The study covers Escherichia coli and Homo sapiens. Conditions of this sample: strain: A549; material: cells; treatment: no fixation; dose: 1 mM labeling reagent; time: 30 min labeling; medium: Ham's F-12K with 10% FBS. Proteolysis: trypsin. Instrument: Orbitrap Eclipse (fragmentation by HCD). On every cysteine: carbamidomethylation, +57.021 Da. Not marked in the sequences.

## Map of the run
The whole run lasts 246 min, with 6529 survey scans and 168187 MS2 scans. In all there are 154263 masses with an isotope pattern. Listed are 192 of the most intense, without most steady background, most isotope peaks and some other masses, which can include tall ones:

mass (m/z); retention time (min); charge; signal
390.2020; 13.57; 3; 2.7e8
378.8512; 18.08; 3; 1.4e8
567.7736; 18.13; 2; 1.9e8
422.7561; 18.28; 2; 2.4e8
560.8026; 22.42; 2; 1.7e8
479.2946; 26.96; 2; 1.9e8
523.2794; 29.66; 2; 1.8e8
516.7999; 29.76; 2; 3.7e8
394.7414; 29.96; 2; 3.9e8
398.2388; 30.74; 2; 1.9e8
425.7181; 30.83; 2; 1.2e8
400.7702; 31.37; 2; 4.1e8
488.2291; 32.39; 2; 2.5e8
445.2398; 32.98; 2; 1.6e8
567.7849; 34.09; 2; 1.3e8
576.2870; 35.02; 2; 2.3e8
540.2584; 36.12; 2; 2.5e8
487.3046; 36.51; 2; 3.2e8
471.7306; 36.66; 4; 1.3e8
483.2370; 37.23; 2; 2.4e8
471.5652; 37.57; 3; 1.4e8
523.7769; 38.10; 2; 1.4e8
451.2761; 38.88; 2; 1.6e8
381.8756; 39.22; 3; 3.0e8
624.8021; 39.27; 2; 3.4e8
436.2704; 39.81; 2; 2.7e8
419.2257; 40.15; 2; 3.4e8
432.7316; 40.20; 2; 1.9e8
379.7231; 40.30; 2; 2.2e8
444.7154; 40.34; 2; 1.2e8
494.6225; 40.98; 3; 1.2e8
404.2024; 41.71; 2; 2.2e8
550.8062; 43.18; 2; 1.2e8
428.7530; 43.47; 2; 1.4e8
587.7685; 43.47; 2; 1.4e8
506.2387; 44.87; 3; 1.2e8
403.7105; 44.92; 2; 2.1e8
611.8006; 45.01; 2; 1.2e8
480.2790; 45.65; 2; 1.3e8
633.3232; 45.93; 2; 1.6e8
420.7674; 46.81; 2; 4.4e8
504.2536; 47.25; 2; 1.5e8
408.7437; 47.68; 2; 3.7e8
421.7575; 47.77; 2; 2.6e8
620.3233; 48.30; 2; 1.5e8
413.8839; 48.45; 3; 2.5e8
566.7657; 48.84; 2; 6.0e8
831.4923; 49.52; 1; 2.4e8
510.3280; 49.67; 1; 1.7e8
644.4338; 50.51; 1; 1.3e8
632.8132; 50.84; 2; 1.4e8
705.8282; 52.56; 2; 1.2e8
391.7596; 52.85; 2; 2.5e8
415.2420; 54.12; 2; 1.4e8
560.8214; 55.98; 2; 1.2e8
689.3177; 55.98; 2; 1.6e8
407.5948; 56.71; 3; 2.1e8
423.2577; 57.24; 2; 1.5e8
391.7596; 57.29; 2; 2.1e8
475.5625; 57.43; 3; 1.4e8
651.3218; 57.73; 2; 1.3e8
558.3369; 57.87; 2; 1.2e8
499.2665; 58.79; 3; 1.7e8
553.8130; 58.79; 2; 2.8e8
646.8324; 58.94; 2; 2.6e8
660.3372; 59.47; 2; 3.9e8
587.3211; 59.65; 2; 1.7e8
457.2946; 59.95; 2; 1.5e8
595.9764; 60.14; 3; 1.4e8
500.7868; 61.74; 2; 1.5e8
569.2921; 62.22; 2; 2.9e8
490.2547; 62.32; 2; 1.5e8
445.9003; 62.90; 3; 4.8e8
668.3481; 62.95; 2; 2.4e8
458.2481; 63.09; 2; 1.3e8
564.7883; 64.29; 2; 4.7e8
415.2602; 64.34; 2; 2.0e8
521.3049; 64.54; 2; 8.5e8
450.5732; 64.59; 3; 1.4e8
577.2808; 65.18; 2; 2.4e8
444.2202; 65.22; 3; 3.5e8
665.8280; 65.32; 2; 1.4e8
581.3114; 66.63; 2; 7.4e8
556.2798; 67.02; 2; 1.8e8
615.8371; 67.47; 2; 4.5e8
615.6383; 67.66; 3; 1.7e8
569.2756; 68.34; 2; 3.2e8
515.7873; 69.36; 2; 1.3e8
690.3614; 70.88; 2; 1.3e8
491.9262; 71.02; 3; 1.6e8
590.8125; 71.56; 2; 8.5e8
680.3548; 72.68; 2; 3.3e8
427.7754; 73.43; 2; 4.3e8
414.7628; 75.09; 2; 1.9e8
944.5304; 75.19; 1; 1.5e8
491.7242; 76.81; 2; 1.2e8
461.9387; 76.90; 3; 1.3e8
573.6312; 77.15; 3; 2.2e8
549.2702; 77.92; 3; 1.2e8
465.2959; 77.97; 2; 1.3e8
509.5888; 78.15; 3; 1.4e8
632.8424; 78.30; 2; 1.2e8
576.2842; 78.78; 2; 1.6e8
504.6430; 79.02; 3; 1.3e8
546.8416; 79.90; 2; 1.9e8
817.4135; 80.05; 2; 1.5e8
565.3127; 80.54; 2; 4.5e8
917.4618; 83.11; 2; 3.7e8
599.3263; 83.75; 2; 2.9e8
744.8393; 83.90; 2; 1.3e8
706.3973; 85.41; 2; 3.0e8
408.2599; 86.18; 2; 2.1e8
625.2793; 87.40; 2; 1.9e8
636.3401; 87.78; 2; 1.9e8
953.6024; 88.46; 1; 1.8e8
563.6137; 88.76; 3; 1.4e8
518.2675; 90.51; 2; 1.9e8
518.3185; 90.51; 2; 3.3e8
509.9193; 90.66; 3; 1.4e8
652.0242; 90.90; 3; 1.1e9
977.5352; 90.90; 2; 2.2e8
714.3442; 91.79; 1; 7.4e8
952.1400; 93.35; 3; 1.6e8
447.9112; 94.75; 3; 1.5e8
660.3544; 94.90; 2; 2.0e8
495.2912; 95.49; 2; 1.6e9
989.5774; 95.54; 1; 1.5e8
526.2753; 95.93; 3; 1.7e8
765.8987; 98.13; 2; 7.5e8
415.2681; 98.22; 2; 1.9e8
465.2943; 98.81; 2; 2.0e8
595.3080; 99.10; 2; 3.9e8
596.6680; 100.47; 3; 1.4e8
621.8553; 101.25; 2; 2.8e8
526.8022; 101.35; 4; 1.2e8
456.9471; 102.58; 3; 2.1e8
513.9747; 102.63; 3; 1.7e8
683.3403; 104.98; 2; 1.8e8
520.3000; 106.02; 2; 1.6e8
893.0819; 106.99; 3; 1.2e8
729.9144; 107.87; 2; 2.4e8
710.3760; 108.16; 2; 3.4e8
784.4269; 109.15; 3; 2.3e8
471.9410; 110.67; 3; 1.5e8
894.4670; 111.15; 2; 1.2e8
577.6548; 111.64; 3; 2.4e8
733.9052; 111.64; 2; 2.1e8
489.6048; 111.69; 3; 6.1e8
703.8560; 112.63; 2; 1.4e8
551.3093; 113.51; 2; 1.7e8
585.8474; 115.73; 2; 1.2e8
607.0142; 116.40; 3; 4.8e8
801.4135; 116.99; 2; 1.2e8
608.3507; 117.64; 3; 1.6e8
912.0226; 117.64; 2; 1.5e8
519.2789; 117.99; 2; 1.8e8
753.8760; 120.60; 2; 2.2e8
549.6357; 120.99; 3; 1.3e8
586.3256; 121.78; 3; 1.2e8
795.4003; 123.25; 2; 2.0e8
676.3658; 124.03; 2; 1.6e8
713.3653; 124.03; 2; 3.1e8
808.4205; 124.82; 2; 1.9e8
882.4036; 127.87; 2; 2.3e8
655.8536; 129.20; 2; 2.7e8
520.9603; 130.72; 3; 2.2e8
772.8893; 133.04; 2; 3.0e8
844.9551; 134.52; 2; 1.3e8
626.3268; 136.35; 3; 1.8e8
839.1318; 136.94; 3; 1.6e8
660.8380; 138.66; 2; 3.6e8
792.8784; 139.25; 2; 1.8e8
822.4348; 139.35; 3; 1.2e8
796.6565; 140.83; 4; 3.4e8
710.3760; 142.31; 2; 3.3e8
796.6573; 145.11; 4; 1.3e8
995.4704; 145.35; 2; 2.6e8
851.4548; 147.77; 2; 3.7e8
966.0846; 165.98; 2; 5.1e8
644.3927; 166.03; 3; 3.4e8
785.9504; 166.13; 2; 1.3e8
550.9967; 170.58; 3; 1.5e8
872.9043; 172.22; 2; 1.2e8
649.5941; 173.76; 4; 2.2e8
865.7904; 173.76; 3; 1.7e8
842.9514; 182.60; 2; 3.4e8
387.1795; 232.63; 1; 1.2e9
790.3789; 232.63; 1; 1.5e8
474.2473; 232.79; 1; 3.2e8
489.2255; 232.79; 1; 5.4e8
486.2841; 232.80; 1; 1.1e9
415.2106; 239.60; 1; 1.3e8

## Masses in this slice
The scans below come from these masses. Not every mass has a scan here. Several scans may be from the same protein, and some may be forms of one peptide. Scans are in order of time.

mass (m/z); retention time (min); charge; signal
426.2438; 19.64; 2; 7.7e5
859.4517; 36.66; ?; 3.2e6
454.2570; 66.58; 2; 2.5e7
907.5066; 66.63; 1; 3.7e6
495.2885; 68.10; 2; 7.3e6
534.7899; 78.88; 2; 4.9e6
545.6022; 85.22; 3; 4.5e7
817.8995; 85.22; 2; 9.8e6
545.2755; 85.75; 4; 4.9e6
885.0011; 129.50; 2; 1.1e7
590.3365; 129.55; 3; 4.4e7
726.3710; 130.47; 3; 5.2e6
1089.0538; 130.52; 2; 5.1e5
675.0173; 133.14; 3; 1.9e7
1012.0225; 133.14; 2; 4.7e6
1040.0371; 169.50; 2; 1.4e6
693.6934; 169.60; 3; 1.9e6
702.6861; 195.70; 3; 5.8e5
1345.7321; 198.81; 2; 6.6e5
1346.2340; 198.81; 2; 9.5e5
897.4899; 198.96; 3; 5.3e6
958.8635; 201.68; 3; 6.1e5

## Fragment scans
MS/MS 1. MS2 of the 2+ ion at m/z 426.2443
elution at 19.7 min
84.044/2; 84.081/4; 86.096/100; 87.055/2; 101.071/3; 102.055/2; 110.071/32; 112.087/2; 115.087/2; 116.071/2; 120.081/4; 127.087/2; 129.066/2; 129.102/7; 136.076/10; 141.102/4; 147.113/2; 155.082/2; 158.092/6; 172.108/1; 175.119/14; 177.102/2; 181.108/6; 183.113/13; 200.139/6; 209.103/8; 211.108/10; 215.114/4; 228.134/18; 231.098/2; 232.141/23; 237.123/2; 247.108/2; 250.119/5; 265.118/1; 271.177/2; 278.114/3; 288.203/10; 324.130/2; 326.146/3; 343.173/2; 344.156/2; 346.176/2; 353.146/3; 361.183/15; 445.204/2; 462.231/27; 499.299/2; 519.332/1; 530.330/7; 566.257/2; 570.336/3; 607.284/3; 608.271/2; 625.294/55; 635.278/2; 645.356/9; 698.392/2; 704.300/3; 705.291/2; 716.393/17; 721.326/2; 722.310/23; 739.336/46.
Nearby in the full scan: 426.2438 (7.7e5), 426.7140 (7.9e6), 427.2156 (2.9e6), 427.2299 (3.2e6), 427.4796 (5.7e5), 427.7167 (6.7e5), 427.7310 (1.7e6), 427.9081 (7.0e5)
Candidate sequences:
1) AGGFLMKK (tentative)
Source protein: Phosphoglycerate kinase 1 (PGK1, P00558), if the peptide is right
Peak annotations: 84.081: imm. K-NH3, 86.096: imm. L/I, 101.071: a2, 120.081: imm. F, 129.066: b2, 129.102: y1-H2O, 147.113: y1, 158.092: a3, 519.332: y4
Probably mixed in: HADLEIR, charge 2, m/z 427.23; its peaks: 175.119: y1, 209.103: b2, 288.203: y2, 324.130: b3, 530.330: y4, 566.257: b5, 645.356: y5, 716.393: y6

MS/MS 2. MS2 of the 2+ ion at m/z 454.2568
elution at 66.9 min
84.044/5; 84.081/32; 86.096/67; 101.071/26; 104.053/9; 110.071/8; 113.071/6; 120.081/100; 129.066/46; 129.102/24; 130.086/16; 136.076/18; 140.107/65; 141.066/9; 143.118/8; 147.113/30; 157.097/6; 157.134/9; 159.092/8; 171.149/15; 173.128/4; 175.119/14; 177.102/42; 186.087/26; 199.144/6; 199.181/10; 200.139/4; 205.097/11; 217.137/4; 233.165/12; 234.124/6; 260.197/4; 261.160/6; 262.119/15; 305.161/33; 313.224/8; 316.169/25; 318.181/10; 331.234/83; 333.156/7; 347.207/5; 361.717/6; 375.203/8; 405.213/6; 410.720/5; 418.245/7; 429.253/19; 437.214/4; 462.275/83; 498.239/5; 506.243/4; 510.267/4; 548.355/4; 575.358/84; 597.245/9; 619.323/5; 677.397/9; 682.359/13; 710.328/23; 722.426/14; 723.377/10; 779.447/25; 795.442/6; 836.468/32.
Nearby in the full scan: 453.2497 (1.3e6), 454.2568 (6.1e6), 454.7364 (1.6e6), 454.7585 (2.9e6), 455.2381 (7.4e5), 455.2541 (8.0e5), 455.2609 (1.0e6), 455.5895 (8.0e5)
Candidate sequences:
1) AGGFLMK(+56.03)K (fairly confident)
Source protein: Phosphoglycerate kinase 1 (PGK1, P00558)
Peak annotations: 84.081: imm. K-NH3, 86.096: imm. L/I, 101.071: a2, 104.053: imm. M, 120.081: imm. F, 129.066: b2, 129.102: y1-H2O, 130.086: y1-NH3, 147.113: y1, 177.102: int GF-CO, 186.087: b3, 205.097: int GF, 233.165: int FL-CO, 261.160: int FL, 262.119: int GGF, 305.161: a4, 313.224: y2-H2O, 316.169: int MK(+56.03), 318.181: int GFL, 331.234: y2, 333.156: b4, 361.717: y5²⁺, 375.203: int GGFL, 429.253: int LMK(+56.03), 462.275: y3, 575.358: y4, 722.426: y5, 779.447: y6, 836.468: y7

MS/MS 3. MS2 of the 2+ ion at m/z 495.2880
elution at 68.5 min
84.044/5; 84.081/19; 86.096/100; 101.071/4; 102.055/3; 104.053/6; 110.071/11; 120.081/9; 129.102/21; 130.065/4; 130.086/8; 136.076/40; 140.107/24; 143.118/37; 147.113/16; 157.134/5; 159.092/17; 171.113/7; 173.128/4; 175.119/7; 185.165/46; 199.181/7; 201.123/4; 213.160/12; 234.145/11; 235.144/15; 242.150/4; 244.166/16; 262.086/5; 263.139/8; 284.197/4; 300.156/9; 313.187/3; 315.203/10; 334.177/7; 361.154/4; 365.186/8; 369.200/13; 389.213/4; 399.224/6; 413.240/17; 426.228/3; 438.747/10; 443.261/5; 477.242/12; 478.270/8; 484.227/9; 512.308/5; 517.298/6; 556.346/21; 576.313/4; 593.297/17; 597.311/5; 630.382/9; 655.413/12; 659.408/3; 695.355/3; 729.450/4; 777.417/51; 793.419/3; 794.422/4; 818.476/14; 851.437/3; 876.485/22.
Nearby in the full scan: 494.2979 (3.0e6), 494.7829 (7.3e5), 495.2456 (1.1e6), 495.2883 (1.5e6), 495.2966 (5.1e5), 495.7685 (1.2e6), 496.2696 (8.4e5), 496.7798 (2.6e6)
Candidate sequences:
1) IVK(+56.03)DLMSK (fairly confident)
Source protein: Phosphoglycerate kinase 1 (PGK1, P00558)
Peak annotations: 84.081: imm. K-NH3, 86.096: imm. L/I, 104.053: imm. M, 129.102: y1-H2O, 130.086: y1-NH3, 147.113: y1, 185.165: a2, 213.160: b2, 234.145: y2, 284.197: int VK(+56.03), 300.156: int K(+56.03)D, 365.186: y3, 389.213: y6²⁺, 399.224: int VK(+56.03)D, 413.240: int K(+56.03)DL, 438.747: y7²⁺, 478.270: y4, 512.308: b4, 593.297: y5, 777.417: y6, 876.485: y7

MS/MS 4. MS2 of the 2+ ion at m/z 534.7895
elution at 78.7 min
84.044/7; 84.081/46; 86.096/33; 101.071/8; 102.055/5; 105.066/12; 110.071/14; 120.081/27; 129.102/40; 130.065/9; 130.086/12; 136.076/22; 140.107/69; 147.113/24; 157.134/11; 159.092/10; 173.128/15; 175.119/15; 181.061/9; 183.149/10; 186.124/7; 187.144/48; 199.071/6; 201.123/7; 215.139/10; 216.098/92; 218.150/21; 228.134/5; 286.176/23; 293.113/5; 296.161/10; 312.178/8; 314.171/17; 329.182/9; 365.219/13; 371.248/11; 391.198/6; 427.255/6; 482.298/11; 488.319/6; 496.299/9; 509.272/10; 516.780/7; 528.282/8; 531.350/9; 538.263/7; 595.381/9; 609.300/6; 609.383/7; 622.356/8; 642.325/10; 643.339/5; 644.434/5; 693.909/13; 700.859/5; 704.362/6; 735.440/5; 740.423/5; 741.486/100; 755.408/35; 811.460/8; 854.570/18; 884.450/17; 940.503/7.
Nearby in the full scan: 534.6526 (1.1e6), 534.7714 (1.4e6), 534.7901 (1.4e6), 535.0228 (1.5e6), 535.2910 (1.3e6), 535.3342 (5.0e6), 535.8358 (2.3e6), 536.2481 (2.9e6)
Candidate sequences:
1) K(+56.03)ELNYFAK (leaning)
2) (+56.03)-KELNYFAK (doubtful)
Source protein: Phosphoglycerate kinase 1 (PGK1, P00558)
Peak annotations for the first candidate: 84.044: imm. E-H2O, 84.081: imm. K-NH3, 86.096: imm. L/I, 102.055: imm. E, 120.081: imm. F, 129.102: y1-H2O, 130.086: y1-NH3, 136.076: imm. Y, 147.113: y1, 157.134: a1, 201.123: y2-NH3, 218.150: y2, 286.176: a2, 296.161: b2-H2O, 314.171: b2, 365.219: y3, 391.198: int LNY, 427.255: b3, 528.282: y4, 538.263: int LNYF, 642.325: y5, 704.362: b5, 755.408: y6, 884.450: y7

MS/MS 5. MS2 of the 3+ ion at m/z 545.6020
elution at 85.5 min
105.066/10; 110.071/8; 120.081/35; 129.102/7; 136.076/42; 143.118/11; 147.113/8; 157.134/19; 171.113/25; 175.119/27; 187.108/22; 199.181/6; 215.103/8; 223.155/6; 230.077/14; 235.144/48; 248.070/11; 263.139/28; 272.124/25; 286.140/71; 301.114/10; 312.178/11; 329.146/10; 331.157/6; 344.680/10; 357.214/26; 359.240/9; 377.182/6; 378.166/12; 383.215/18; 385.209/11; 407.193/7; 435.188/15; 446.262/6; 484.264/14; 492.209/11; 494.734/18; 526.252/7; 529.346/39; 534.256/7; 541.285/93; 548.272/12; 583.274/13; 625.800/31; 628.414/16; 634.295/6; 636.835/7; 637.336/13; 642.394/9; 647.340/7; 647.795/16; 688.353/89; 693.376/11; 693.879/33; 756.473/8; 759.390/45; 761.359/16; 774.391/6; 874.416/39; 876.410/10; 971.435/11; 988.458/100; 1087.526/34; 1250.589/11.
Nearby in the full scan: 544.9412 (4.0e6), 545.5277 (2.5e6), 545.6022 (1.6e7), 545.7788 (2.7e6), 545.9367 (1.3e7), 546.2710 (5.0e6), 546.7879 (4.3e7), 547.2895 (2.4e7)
Candidate sequences:
1) LGDVYVNDAFGTAHR (confident)
Source protein: Phosphoglycerate kinase 1 (PGK1, P00558) (or a close relative)
Peak annotations: 110.071: imm. H, 120.081: imm. F, 136.076: imm. Y, 143.118: a2, 171.113: b2, 175.119: y1, 187.108: int DV-CO, 215.103: int DV, 230.077: int ND, 235.144: int VY-CO, 263.139: int VY, 272.124: int GDV, 286.140: b3, 301.114: int NDA, 312.178: y2, 329.146: int VND, 344.680: y6²⁺, 357.214: a4, 377.182: int YVN, 378.166: int DVY, 383.215: y3, 385.209: b4, 435.188: int GDVY, 484.264: y4, 492.209: int YVND, 494.734: y9²⁺, 541.285: y5, 548.272: b5, 625.800: y11²⁺, 647.340: b6, 688.353: y6, 759.390: y7, 761.359: y14²⁺, 874.416: y8, 876.410: b8, 971.435: y9-NH3, 988.458: y9, 1087.526: y10, 1250.589: y11
Probably mixed in: HIDSAHLYNNEEQVGLAIR, charge 4, m/z 545.53; its peaks: 359.240: y3, 529.346: y5, 628.414: y6, 756.473: y7, 774.391: b7

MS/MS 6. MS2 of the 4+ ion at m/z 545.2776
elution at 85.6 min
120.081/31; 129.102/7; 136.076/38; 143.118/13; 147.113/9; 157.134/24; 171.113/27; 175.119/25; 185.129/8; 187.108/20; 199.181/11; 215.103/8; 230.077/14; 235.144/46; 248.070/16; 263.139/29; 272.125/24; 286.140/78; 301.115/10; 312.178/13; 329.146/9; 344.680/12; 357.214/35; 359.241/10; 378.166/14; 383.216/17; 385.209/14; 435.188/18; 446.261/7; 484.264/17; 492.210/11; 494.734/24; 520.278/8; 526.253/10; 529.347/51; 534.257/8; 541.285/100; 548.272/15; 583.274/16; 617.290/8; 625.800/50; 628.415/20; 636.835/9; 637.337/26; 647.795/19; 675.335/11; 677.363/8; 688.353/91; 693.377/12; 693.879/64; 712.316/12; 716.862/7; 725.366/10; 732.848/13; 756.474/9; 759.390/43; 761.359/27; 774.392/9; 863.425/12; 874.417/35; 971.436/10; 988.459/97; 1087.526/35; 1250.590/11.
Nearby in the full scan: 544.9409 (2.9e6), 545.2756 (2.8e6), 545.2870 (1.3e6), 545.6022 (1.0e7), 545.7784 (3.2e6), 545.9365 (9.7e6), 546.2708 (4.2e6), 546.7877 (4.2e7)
Candidate sequences:
1) ASLSK(+56.03)LGDVYVNDAFGTAHR with an M+1 precursor (fairly confident)
Source protein: Phosphoglycerate kinase 1 (PGK1, P00558) (or a close relative)
Peak annotations: 120.081: imm. F, 136.076: imm. Y, 143.118: int LG-CO, 171.113: int LG, 175.119: y1, 187.108: int DV-CO, 215.103: int DV, 230.077: int ND, 235.144: int VY-CO, 263.139: int VY, 272.125: int GDV, 286.140: int LGD, 301.115: int NDA, 312.178: y2, 329.146: int VND, 344.680: y6²⁺, 357.214: b7²⁺, 378.166: int DVY, 383.216: y3, 385.209: int LGDV, 435.188: int GDVY, 484.264: y4, 492.210: int YVND, 494.734: y9²⁺, 541.285: y5, 617.290: y11-NH3²⁺, 625.800: y11²⁺, 675.335: y12²⁺, 688.353: y6, 732.848: y13²⁺, 759.390: y7, 761.359: y14²⁺, 874.417: y8, 971.436: y9-NH3, 988.459: y9, 1087.526: y10, 1250.590: y11

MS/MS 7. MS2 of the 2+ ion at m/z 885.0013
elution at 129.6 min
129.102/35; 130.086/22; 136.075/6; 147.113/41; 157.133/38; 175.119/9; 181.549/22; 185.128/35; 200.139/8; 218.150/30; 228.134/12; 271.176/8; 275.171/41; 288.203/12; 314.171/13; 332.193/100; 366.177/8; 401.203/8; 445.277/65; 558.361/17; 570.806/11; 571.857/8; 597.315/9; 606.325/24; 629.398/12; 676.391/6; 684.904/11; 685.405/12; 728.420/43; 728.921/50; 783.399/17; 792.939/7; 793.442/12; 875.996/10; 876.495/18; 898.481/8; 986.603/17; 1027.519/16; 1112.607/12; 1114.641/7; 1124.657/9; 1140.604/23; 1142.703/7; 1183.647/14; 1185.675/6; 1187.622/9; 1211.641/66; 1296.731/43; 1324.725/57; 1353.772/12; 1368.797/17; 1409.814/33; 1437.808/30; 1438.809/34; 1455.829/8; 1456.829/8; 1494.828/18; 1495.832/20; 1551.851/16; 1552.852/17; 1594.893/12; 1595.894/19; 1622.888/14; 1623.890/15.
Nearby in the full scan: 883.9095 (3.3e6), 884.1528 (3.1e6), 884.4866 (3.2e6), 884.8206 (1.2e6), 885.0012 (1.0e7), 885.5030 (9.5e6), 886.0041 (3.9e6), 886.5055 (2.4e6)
Candidate sequences:
1) ALESPERPFLAILGGAK (confident)
Source protein: Phosphoglycerate kinase 1 (PGK1, P00558)
Peak annotations: 129.102: y1-H2O, 130.086: y1-NH3, 147.113: y1, 157.133: a2, 185.128: b2, 200.139: y2-H2O, 218.150: y2, 228.134: int LGG, 275.171: y3, 314.171: b3, 332.193: y4, 401.203: b4, 445.277: y5, 558.361: y6, 570.806: b10²⁺, 571.857: y11²⁺, 597.315: b11-H2O²⁺, 606.325: b11²⁺, 629.398: y7, 676.391: y13-NH3²⁺, 684.904: y13²⁺, 685.405: y13²⁺ 13C, 728.420: y14²⁺, 728.921: y14²⁺ 13C, 783.399: b7, 792.939: y15²⁺, 793.442: y15²⁺ 13C, 875.996: precursor-H2O²⁺, 876.495: precursor-NH3²⁺, 986.603: y10, 1027.519: b9, 1112.607: a10, 1140.604: b10, 1142.703: y11, 1183.647: a11, 1211.641: b11, 1296.731: a12, 1324.725: b12, 1368.797: y13, 1409.814: a13, 1437.808: b13, 1438.809: y14-NH3, 1455.829: y14, 1456.829: y14 13C, 1494.828: b14, 1495.832: b14 13C, 1551.851: b15, 1552.852: b15 13C, 1594.893: a16, 1595.894: a16 13C, 1622.888: b16, 1623.890: b16 13C

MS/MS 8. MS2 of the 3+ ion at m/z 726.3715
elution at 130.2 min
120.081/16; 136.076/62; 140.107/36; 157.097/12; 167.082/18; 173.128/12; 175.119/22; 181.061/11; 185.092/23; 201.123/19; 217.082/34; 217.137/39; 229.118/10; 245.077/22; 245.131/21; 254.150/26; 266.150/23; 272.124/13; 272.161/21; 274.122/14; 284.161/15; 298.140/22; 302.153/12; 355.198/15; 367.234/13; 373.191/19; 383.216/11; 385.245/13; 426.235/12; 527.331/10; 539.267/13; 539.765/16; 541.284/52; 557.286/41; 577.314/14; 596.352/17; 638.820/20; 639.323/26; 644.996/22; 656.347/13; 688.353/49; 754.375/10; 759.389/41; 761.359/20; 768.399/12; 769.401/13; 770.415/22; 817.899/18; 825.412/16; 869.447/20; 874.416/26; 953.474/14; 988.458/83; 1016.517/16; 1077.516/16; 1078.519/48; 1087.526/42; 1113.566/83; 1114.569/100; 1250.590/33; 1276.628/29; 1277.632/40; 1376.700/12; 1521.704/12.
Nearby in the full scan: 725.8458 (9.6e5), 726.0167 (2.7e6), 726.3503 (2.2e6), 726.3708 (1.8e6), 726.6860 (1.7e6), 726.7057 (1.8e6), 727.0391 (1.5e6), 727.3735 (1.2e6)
Against scan 5, the neutral mass is about 542.31 Da heavier. Recurring here: that scan's y5, y6, y7, y8, y9, y10, y11 and y14²⁺.
Candidate sequences:
1) ASLSK(+56.03)LGDVYVNDAFGTAHR (fairly confident)
Source protein: Phosphoglycerate kinase 1 (PGK1, P00558) (or a close relative)
Peak annotations: 120.081: imm. F, 136.076: imm. Y, 175.119: y1, 254.150: b3-H2O, 272.124: int GDV, 272.161: b3, 367.234: int LSK(+56.03)-H2O, 383.216: y3, 385.245: int LSK(+56.03), 541.284: y5, 688.353: y6, 759.389: y7, 761.359: y14²⁺, 817.899: y15²⁺, 874.416: y8, 953.474: y17²⁺, 988.458: y9, 1087.526: y10, 1250.590: y11, 1521.704: y14

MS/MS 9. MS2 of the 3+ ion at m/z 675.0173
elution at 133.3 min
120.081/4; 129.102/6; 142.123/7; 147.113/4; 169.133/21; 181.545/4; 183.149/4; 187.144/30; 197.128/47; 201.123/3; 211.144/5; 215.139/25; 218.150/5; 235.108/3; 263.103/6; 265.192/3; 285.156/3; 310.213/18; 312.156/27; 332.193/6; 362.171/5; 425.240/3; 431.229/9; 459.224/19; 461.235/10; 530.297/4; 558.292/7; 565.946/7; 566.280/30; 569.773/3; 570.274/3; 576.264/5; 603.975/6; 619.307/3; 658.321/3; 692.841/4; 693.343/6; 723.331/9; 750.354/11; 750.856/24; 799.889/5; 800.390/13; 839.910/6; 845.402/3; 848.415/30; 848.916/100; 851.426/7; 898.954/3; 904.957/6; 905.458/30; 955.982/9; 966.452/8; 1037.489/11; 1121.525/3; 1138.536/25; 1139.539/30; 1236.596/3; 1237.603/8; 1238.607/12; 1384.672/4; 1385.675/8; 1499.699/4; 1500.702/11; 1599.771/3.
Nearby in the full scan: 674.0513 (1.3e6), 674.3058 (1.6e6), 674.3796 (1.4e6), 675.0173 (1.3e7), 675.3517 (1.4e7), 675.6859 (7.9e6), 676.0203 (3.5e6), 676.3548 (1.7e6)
Candidate sequences:
1) ITLPVDFVTADKFDENAK (confident)
Source protein: Phosphoglycerate kinase 1 (PGK1, P00558)
Peak annotations: 120.081: imm. F, 129.102: y1-H2O, 147.113: y1, 183.149: int LP-CO, 187.144: a2, 197.128: b2-H2O, 201.123: y2-NH3, 211.144: int LP, 215.139: b2, 218.150: y2, 235.108: int DF-CO, 263.103: int DF, 310.213: b3-H2O, 312.156: int PVD, 332.193: y3, 362.171: y6²⁺, 425.240: int LPVD, 459.224: int PVDF, 461.235: y4, 558.292: int PVDFV, 565.946: y15³⁺, 569.773: y10²⁺, 570.274: y10²⁺ 13C, 576.264: y5, 619.307: y11²⁺, 692.841: y12²⁺, 693.343: y12²⁺ 13C, 723.331: y6, 750.354: y13²⁺, 799.889: y14²⁺, 848.415: y15²⁺, 851.426: y7, 904.957: y16²⁺, 966.452: y8, 1037.489: y9, 1138.536: y10, 1139.539: y10 13C, 1237.603: y11, 1238.607: y11 13C, 1384.672: y12, 1499.699: y13

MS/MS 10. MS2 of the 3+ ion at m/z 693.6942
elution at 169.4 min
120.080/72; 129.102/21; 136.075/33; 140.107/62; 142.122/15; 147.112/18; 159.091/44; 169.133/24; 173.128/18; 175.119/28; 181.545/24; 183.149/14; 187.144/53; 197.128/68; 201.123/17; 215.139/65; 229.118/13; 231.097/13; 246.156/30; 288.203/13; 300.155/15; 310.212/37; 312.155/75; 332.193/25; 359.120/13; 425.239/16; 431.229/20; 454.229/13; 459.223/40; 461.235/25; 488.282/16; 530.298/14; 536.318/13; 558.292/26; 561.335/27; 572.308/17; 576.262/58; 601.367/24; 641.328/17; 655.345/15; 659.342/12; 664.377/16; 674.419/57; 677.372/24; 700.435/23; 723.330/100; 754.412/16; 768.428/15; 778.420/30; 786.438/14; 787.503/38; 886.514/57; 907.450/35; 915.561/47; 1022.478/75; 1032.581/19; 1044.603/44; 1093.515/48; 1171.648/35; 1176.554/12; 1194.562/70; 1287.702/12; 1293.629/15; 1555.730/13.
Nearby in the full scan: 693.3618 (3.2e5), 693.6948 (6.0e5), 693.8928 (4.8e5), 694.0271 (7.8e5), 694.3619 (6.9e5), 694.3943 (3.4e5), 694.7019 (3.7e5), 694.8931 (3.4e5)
Relative to scan 9, this peptide measures about 56.03 Da heavier. Recurring here: scan 9's b2, y1, y3, y4, y5 and y6. Moved by the same mass: scan 9's y7 to 907.450, y8 to 1022.478, y9 to 1093.515, y10 to 1194.562, y11 to 1293.629.
Candidate sequences:
1) ITLPVDFVTADK(+56.03)FDENAK (fairly confident)
Source protein: Phosphoglycerate kinase 1 (PGK1, P00558)
Peak annotations: 120.080: imm. F, 129.102: y1-H2O, 147.112: y1, 187.144: a2, 197.128: b2-H2O, 201.123: y2-NH3, 215.139: b2, 300.155: int DK(+56.03), 310.212: b3-H2O, 312.155: int PVD, 332.193: y3, 359.120: int DEN, 425.239: int LPVD, 454.229: y7²⁺, 459.223: int PVDF, 461.235: y4, 558.292: int PVDFV, 576.262: y5, 659.342: int PVDFVT, 723.330: y6, 768.428: b7-H2O, 786.438: b7, 907.450: y7, 1022.478: y8, 1093.515: y9, 1176.554: y10-H2O, 1194.562: y10, 1293.629: y11, 1555.730: y13

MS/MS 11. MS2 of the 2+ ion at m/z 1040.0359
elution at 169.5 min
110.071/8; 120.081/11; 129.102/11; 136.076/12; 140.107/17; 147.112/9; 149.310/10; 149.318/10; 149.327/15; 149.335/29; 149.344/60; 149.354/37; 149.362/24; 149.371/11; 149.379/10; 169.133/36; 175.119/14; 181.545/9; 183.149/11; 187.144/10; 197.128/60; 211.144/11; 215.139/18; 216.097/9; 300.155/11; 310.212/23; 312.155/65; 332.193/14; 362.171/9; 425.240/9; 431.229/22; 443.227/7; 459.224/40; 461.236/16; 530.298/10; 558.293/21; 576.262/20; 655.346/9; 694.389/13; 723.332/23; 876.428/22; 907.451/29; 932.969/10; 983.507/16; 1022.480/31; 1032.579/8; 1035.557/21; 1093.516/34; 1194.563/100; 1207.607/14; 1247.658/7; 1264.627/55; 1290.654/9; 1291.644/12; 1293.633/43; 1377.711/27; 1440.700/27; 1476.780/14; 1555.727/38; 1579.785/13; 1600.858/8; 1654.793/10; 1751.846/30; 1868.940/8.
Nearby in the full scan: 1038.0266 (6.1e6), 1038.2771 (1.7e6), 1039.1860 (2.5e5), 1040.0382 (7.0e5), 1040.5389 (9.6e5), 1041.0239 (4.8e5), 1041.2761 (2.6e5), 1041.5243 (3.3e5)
Same neutral mass as scan 10, in a different charge state and at about the same time. Shared peaks include that scan's y5, y6, y7, y8, y9, y10, y11 and y13.
Candidate sequences:
1) ITLPVDFVTADK(+56.03)FDENAK (fairly confident)
Source protein: Phosphoglycerate kinase 1 (PGK1, P00558)
Peak annotations: 120.081: imm. F, 129.102: y1-H2O, 147.112: y1, 183.149: int LP-CO, 187.144: a2, 197.128: b2-H2O, 211.144: int LP, 215.139: b2, 300.155: int DK(+56.03), 310.212: b3-H2O, 312.155: int PVD, 332.193: y3, 362.171: int VDF, 425.240: int LPVD, 443.227: y4-H2O, 459.224: int PVDF, 461.236: y4, 558.293: int PVDFV, 576.262: y5, 723.332: y6, 876.428: y15²⁺, 907.451: y7, 932.969: y16²⁺, 1022.480: y8, 1093.516: y9, 1194.563: y10, 1293.633: y11, 1440.700: y12, 1555.727: y13, 1654.793: y14, 1751.846: y15

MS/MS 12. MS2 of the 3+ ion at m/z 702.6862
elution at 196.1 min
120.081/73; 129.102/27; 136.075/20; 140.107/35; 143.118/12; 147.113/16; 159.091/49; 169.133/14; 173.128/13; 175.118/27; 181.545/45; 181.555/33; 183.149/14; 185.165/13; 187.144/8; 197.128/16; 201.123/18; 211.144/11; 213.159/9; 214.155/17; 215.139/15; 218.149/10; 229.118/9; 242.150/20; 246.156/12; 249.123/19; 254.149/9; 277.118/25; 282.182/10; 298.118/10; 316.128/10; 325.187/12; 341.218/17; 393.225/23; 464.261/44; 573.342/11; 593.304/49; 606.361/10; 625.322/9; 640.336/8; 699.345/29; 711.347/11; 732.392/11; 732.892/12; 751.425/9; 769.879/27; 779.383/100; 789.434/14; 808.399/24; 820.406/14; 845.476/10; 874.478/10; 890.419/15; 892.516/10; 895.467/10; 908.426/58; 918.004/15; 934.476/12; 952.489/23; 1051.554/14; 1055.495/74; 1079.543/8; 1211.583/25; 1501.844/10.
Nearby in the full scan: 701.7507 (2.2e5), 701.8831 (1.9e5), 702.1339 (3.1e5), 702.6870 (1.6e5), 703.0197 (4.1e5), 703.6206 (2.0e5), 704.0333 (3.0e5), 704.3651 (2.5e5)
Candidate sequences:
1) QIVWN(+0.98)GPVGVFEWEAFAR (fairly confident)
Source protein: Phosphoglycerate kinase 1 (PGK1, P00558)
Peak annotations: 120.081: imm. F, 159.091: imm. W, 169.133: int PV-CO, 175.118: y1, 185.165: int IV-CO, 197.128: int PV, 213.159: int IV, 214.155: a2, 242.150: b2, 246.156: y2, 249.123: int FE-CO, 254.149: int GPV, 277.118: int FE, 298.118: int EW-H2O, 316.128: int EW, 341.218: b3, 393.225: y3, 464.261: y4, 593.304: y5, 699.345: b6, 779.383: y6, 890.419: y7-H2O, 895.467: b8, 908.426: y7, 934.476: b9-H2O, 952.489: b9, 1051.554: b10, 1055.495: y8, 1211.583: y10

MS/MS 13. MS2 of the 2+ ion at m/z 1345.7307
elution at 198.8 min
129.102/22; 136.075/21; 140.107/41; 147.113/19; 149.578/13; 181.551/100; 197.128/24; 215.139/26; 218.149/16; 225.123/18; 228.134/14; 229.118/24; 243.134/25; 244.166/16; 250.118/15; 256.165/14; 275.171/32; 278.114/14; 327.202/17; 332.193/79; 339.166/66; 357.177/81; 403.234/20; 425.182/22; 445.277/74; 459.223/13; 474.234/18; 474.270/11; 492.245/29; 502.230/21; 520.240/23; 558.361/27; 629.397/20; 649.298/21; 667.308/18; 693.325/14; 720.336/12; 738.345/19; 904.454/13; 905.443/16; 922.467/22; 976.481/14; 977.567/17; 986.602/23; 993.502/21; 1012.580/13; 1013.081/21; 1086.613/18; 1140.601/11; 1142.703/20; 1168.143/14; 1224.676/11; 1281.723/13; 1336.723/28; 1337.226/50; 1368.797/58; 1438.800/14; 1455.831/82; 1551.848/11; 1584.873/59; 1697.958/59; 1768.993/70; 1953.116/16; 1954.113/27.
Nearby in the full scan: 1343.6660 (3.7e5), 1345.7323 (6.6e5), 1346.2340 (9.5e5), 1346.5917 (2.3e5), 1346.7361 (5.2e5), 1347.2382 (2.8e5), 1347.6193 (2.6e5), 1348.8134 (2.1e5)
Against scan 7, the neutral mass is about 921.46 Da heavier. Shared peaks include scan 7's y4, y5, y6, y7, y10, y11, y13 and y14.
Candidate sequences:
1) ELNYFAK(+56.03)ALESPERPFLAILGGAK (fairly confident)
Source protein: Phosphoglycerate kinase 1 (PGK1, P00558)
Peak annotations: 129.102: y1-H2O, 136.075: imm. Y, 147.113: y1, 215.139: a2, 218.149: y2, 225.123: b2-H2O, 228.134: int LN, 243.134: b2, 250.118: int NY-CO, 256.165: int AK(+56.03), 275.171: y3, 278.114: int NY, 327.202: int AK(+56.03)A, 332.193: y4, 339.166: b3-H2O, 357.177: b3, 403.234: int FAK(+56.03), 425.182: int NYF, 445.277: y5, 474.270: int FAK(+56.03)A, 492.245: a4, 502.230: b4-H2O, 520.240: b4, 558.361: y6, 629.397: y7, 649.298: b5-H2O, 667.308: b5, 720.336: b6-H2O, 738.345: b6, 904.454: b7-H2O, 905.443: b7-NH3, 922.467: b7, 976.481: b8-NH3, 986.602: y10, 993.502: b8, 1012.580: y19²⁺, 1013.081: y19²⁺ 13C, 1142.703: y11, 1224.676: y22²⁺, 1336.723: precursor-H2O²⁺, 1337.226: precursor-NH3²⁺, 1368.797: y13, 1438.800: y14-NH3, 1455.831: y14, 1584.873: y15, 1697.958: y16, 1768.993: y17, 1953.116: y18, 1954.113: y18 13C

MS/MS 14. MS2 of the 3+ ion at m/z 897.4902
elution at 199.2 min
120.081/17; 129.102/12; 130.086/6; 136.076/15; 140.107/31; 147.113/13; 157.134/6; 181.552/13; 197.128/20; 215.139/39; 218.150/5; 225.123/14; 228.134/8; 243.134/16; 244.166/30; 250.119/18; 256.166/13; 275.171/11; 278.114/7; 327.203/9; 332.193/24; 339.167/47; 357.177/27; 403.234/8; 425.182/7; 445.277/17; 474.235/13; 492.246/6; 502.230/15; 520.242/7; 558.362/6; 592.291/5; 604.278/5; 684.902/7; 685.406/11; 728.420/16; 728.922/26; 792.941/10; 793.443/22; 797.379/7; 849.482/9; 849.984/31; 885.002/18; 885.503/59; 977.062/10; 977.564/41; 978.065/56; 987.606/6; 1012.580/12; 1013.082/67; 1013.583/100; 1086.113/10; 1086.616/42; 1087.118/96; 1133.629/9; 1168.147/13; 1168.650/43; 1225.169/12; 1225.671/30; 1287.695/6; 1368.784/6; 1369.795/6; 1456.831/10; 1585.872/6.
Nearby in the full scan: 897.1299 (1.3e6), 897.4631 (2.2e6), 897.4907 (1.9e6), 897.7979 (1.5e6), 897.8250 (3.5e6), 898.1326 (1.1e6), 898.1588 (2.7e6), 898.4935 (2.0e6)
The same neutral mass as scan 13, in a different charge state and at about the same time. Shared peaks include scan 13's b4, y1, y2, y3, y4, y5, y6 and y19²⁺.
Candidate sequences:
1) ELNYFAK(+56.03)ALESPERPFLAILGGAK (fairly confident)
Source protein: Phosphoglycerate kinase 1 (PGK1, P00558)
Peak annotations: 120.081: imm. F, 129.102: y1-H2O, 130.086: y1-NH3, 136.076: imm. Y, 147.113: y1, 215.139: a2, 218.150: y2, 225.123: b2-H2O, 228.134: int LGG, 243.134: b2, 275.171: y3, 327.203: int AK(+56.03)A, 332.193: y4, 339.167: b3-H2O, 357.177: b3, 403.234: int FAK(+56.03), 425.182: int NYF, 445.277: y5, 492.246: a4, 502.230: b4-H2O, 520.242: b4, 558.362: y6, 684.902: y13²⁺, 728.420: y14²⁺, 728.922: y14²⁺ 13C, 792.941: y15²⁺, 849.482: y16²⁺, 885.002: y17²⁺, 977.062: y18²⁺, 1012.580: y19²⁺, 1086.113: y20²⁺

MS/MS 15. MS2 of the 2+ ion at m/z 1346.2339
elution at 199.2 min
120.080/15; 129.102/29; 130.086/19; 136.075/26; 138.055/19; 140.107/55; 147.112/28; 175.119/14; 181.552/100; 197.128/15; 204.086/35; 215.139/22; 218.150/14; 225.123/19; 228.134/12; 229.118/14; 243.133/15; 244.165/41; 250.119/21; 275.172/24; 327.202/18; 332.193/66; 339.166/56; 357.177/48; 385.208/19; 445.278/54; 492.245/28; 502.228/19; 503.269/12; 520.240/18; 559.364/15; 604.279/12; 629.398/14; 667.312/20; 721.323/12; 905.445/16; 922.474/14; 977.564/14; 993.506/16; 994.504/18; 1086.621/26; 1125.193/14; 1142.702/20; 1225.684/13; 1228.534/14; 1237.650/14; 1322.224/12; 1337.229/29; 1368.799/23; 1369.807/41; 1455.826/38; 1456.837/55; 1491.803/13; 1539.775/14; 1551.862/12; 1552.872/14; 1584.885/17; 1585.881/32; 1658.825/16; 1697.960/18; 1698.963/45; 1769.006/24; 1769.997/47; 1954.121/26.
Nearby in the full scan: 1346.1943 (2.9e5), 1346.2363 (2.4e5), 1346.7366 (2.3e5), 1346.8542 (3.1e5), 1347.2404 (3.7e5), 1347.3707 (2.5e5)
Candidate sequences:
1) ELNYFAK(+56.03)ALESPERPFLAILGGAK with an M+1 precursor (fairly confident)
Source protein: Phosphoglycerate kinase 1 (PGK1, P00558)
Peak annotations: 120.080: imm. F, 129.102: y1-H2O, 130.086: y1-NH3, 136.075: imm. Y, 147.112: y1, 215.139: a2, 218.150: y2, 225.123: b2-H2O, 228.134: int LN, 243.133: b2, 275.172: y3, 327.202: int AK(+56.03)A, 332.193: y4, 339.166: b3-H2O, 357.177: b3, 445.278: y5, 492.245: a4, 502.228: b4-H2O, 520.240: b4, 629.398: y7, 667.312: b5, 721.323: b6-NH3, 905.445: b7-NH3, 922.474: b7, 993.506: b8, 994.504: b8 13C, 1142.702: y11, 1337.229: precursor-NH3²⁺, 1368.799: y13, 1369.807: y13 13C, 1455.826: y14, 1456.837: y14 13C, 1584.885: y15, 1585.881: y15 13C, 1697.960: y16, 1698.963: y16 13C, 1769.006: y17, 1769.997: y17 13C

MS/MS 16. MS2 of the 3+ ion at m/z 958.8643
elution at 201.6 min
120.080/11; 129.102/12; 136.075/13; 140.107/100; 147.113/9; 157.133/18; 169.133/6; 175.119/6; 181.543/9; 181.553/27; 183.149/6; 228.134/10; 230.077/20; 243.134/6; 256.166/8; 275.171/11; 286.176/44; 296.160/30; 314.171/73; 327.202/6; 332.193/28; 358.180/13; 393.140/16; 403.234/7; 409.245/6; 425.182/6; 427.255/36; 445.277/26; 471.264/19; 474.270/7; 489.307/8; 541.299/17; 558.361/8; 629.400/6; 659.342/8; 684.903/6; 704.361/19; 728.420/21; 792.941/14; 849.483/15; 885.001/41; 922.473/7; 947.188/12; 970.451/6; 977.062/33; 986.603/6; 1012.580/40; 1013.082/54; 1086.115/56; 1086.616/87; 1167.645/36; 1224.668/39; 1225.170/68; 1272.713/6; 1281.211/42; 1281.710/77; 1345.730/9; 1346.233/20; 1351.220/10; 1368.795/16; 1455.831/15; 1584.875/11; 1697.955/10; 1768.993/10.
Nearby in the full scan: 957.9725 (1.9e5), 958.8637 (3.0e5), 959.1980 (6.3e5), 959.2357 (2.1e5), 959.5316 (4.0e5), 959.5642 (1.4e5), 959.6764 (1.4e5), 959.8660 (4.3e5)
Compared with scan 14, the neutral mass is about 184.12 Da heavier. Recurring here: that scan's y13²⁺, y14²⁺, y15²⁺, y16²⁺, y17²⁺, y18²⁺, y19²⁺ and y20²⁺. Shifted by that mass: that scan's b2 to 427.255 (b3 here), b3 to 541.299 (b4 here), b4 to 704.361 (b5 here).
Candidate sequences:
1) K(+56.03)ELNYFAK(+56.03)ALESPERPFLAILGGAK (fairly confident)
Source protein: Phosphoglycerate kinase 1 (PGK1, P00558)
Peak annotations: 120.080: imm. F, 129.102: y1-H2O, 136.075: imm. Y, 147.113: y1, 157.133: a1, 228.134: int LN, 243.134: int EL, 256.166: int AK(+56.03), 275.171: y3, 286.176: a2, 296.160: b2-H2O, 314.171: b2, 327.202: int AK(+56.03)A, 332.193: y4, 403.234: int FAK(+56.03), 409.245: b3-H2O, 425.182: int NYF, 427.255: b3, 445.277: y5, 474.270: int FAK(+56.03)A, 541.299: b4, 558.361: y6, 629.400: y7, 684.903: y13²⁺, 704.361: b5, 728.420: y14²⁺, 792.941: y15²⁺, 849.483: y16²⁺, 885.001: y17²⁺, 922.473: b7, 977.062: y18²⁺, 986.603: y10, 1012.580: y19²⁺, 1013.082: y19²⁺ 13C, 1086.115: y20²⁺, 1086.616: y20²⁺ 13C, 1167.645: y21²⁺, 1224.668: y22²⁺, 1225.170: y22²⁺ 13C, 1281.211: y23²⁺, 1281.710: y23²⁺ 13C, 1345.730: y24²⁺, 1346.233: y24²⁺ 13C, 1368.795: y13, 1455.831: y14, 1584.875: y15, 1697.955: y16, 1768.993: y17

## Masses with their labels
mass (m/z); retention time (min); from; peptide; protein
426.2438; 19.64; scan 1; AGGFLMKK (only a guess); PGK1, if the peptide is right
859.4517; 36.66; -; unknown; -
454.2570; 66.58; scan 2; AGGFLMK(+56.03)K; PGK1
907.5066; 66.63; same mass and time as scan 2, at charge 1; AGGFLMK(+56.03)K; PGK1
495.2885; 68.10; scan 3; IVK(+56.03)DLMSK; PGK1
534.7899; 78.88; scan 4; K(+56.03)ELNYFAK (site uncertain); PGK1
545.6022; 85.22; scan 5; LGDVYVNDAFGTAHR; PGK1 (or a close relative)
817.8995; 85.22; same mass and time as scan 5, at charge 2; LGDVYVNDAFGTAHR; PGK1 (or a close relative)
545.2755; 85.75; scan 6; ASLSK(+56.03)LGDVYVNDAFGTAHR with an M+1 precursor; PGK1 (or a close relative)
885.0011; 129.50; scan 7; ALESPERPFLAILGGAK; PGK1
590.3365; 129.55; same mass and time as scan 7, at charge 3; ALESPERPFLAILGGAK; PGK1
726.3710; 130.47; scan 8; ASLSK(+56.03)LGDVYVNDAFGTAHR; PGK1 (or a close relative)
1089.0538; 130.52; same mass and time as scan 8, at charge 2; ASLSK(+56.03)LGDVYVNDAFGTAHR; PGK1 (or a close relative)
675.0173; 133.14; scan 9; ITLPVDFVTADKFDENAK; PGK1
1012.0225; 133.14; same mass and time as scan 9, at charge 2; ITLPVDFVTADKFDENAK; PGK1
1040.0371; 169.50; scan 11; ITLPVDFVTADK(+56.03)FDENAK; PGK1
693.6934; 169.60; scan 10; ITLPVDFVTADK(+56.03)FDENAK; PGK1
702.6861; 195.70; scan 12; QIVWN(+0.98)GPVGVFEWEAFAR; PGK1
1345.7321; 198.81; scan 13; ELNYFAK(+56.03)ALESPERPFLAILGGAK; PGK1
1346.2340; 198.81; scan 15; ELNYFAK(+56.03)ALESPERPFLAILGGAK with an M+1 precursor; PGK1
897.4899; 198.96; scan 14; ELNYFAK(+56.03)ALESPERPFLAILGGAK; PGK1
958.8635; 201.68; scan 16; K(+56.03)ELNYFAK(+56.03)ALESPERPFLAILGGAK; PGK1

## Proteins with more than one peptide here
- Scans 2, 3, 4, 5, 6, 7, 8, 9, 10, 11, 12, 13, 14, 15 and 16: 10 peptides of Phosphoglycerate kinase 1 (PGK1, P00558). These scans cover residues 152-171, 185-216, 265-272, 280-297 and 333-350 of its 417 residues. 2 of the peptides could also come from a close relative. Scan 1 may belong here too.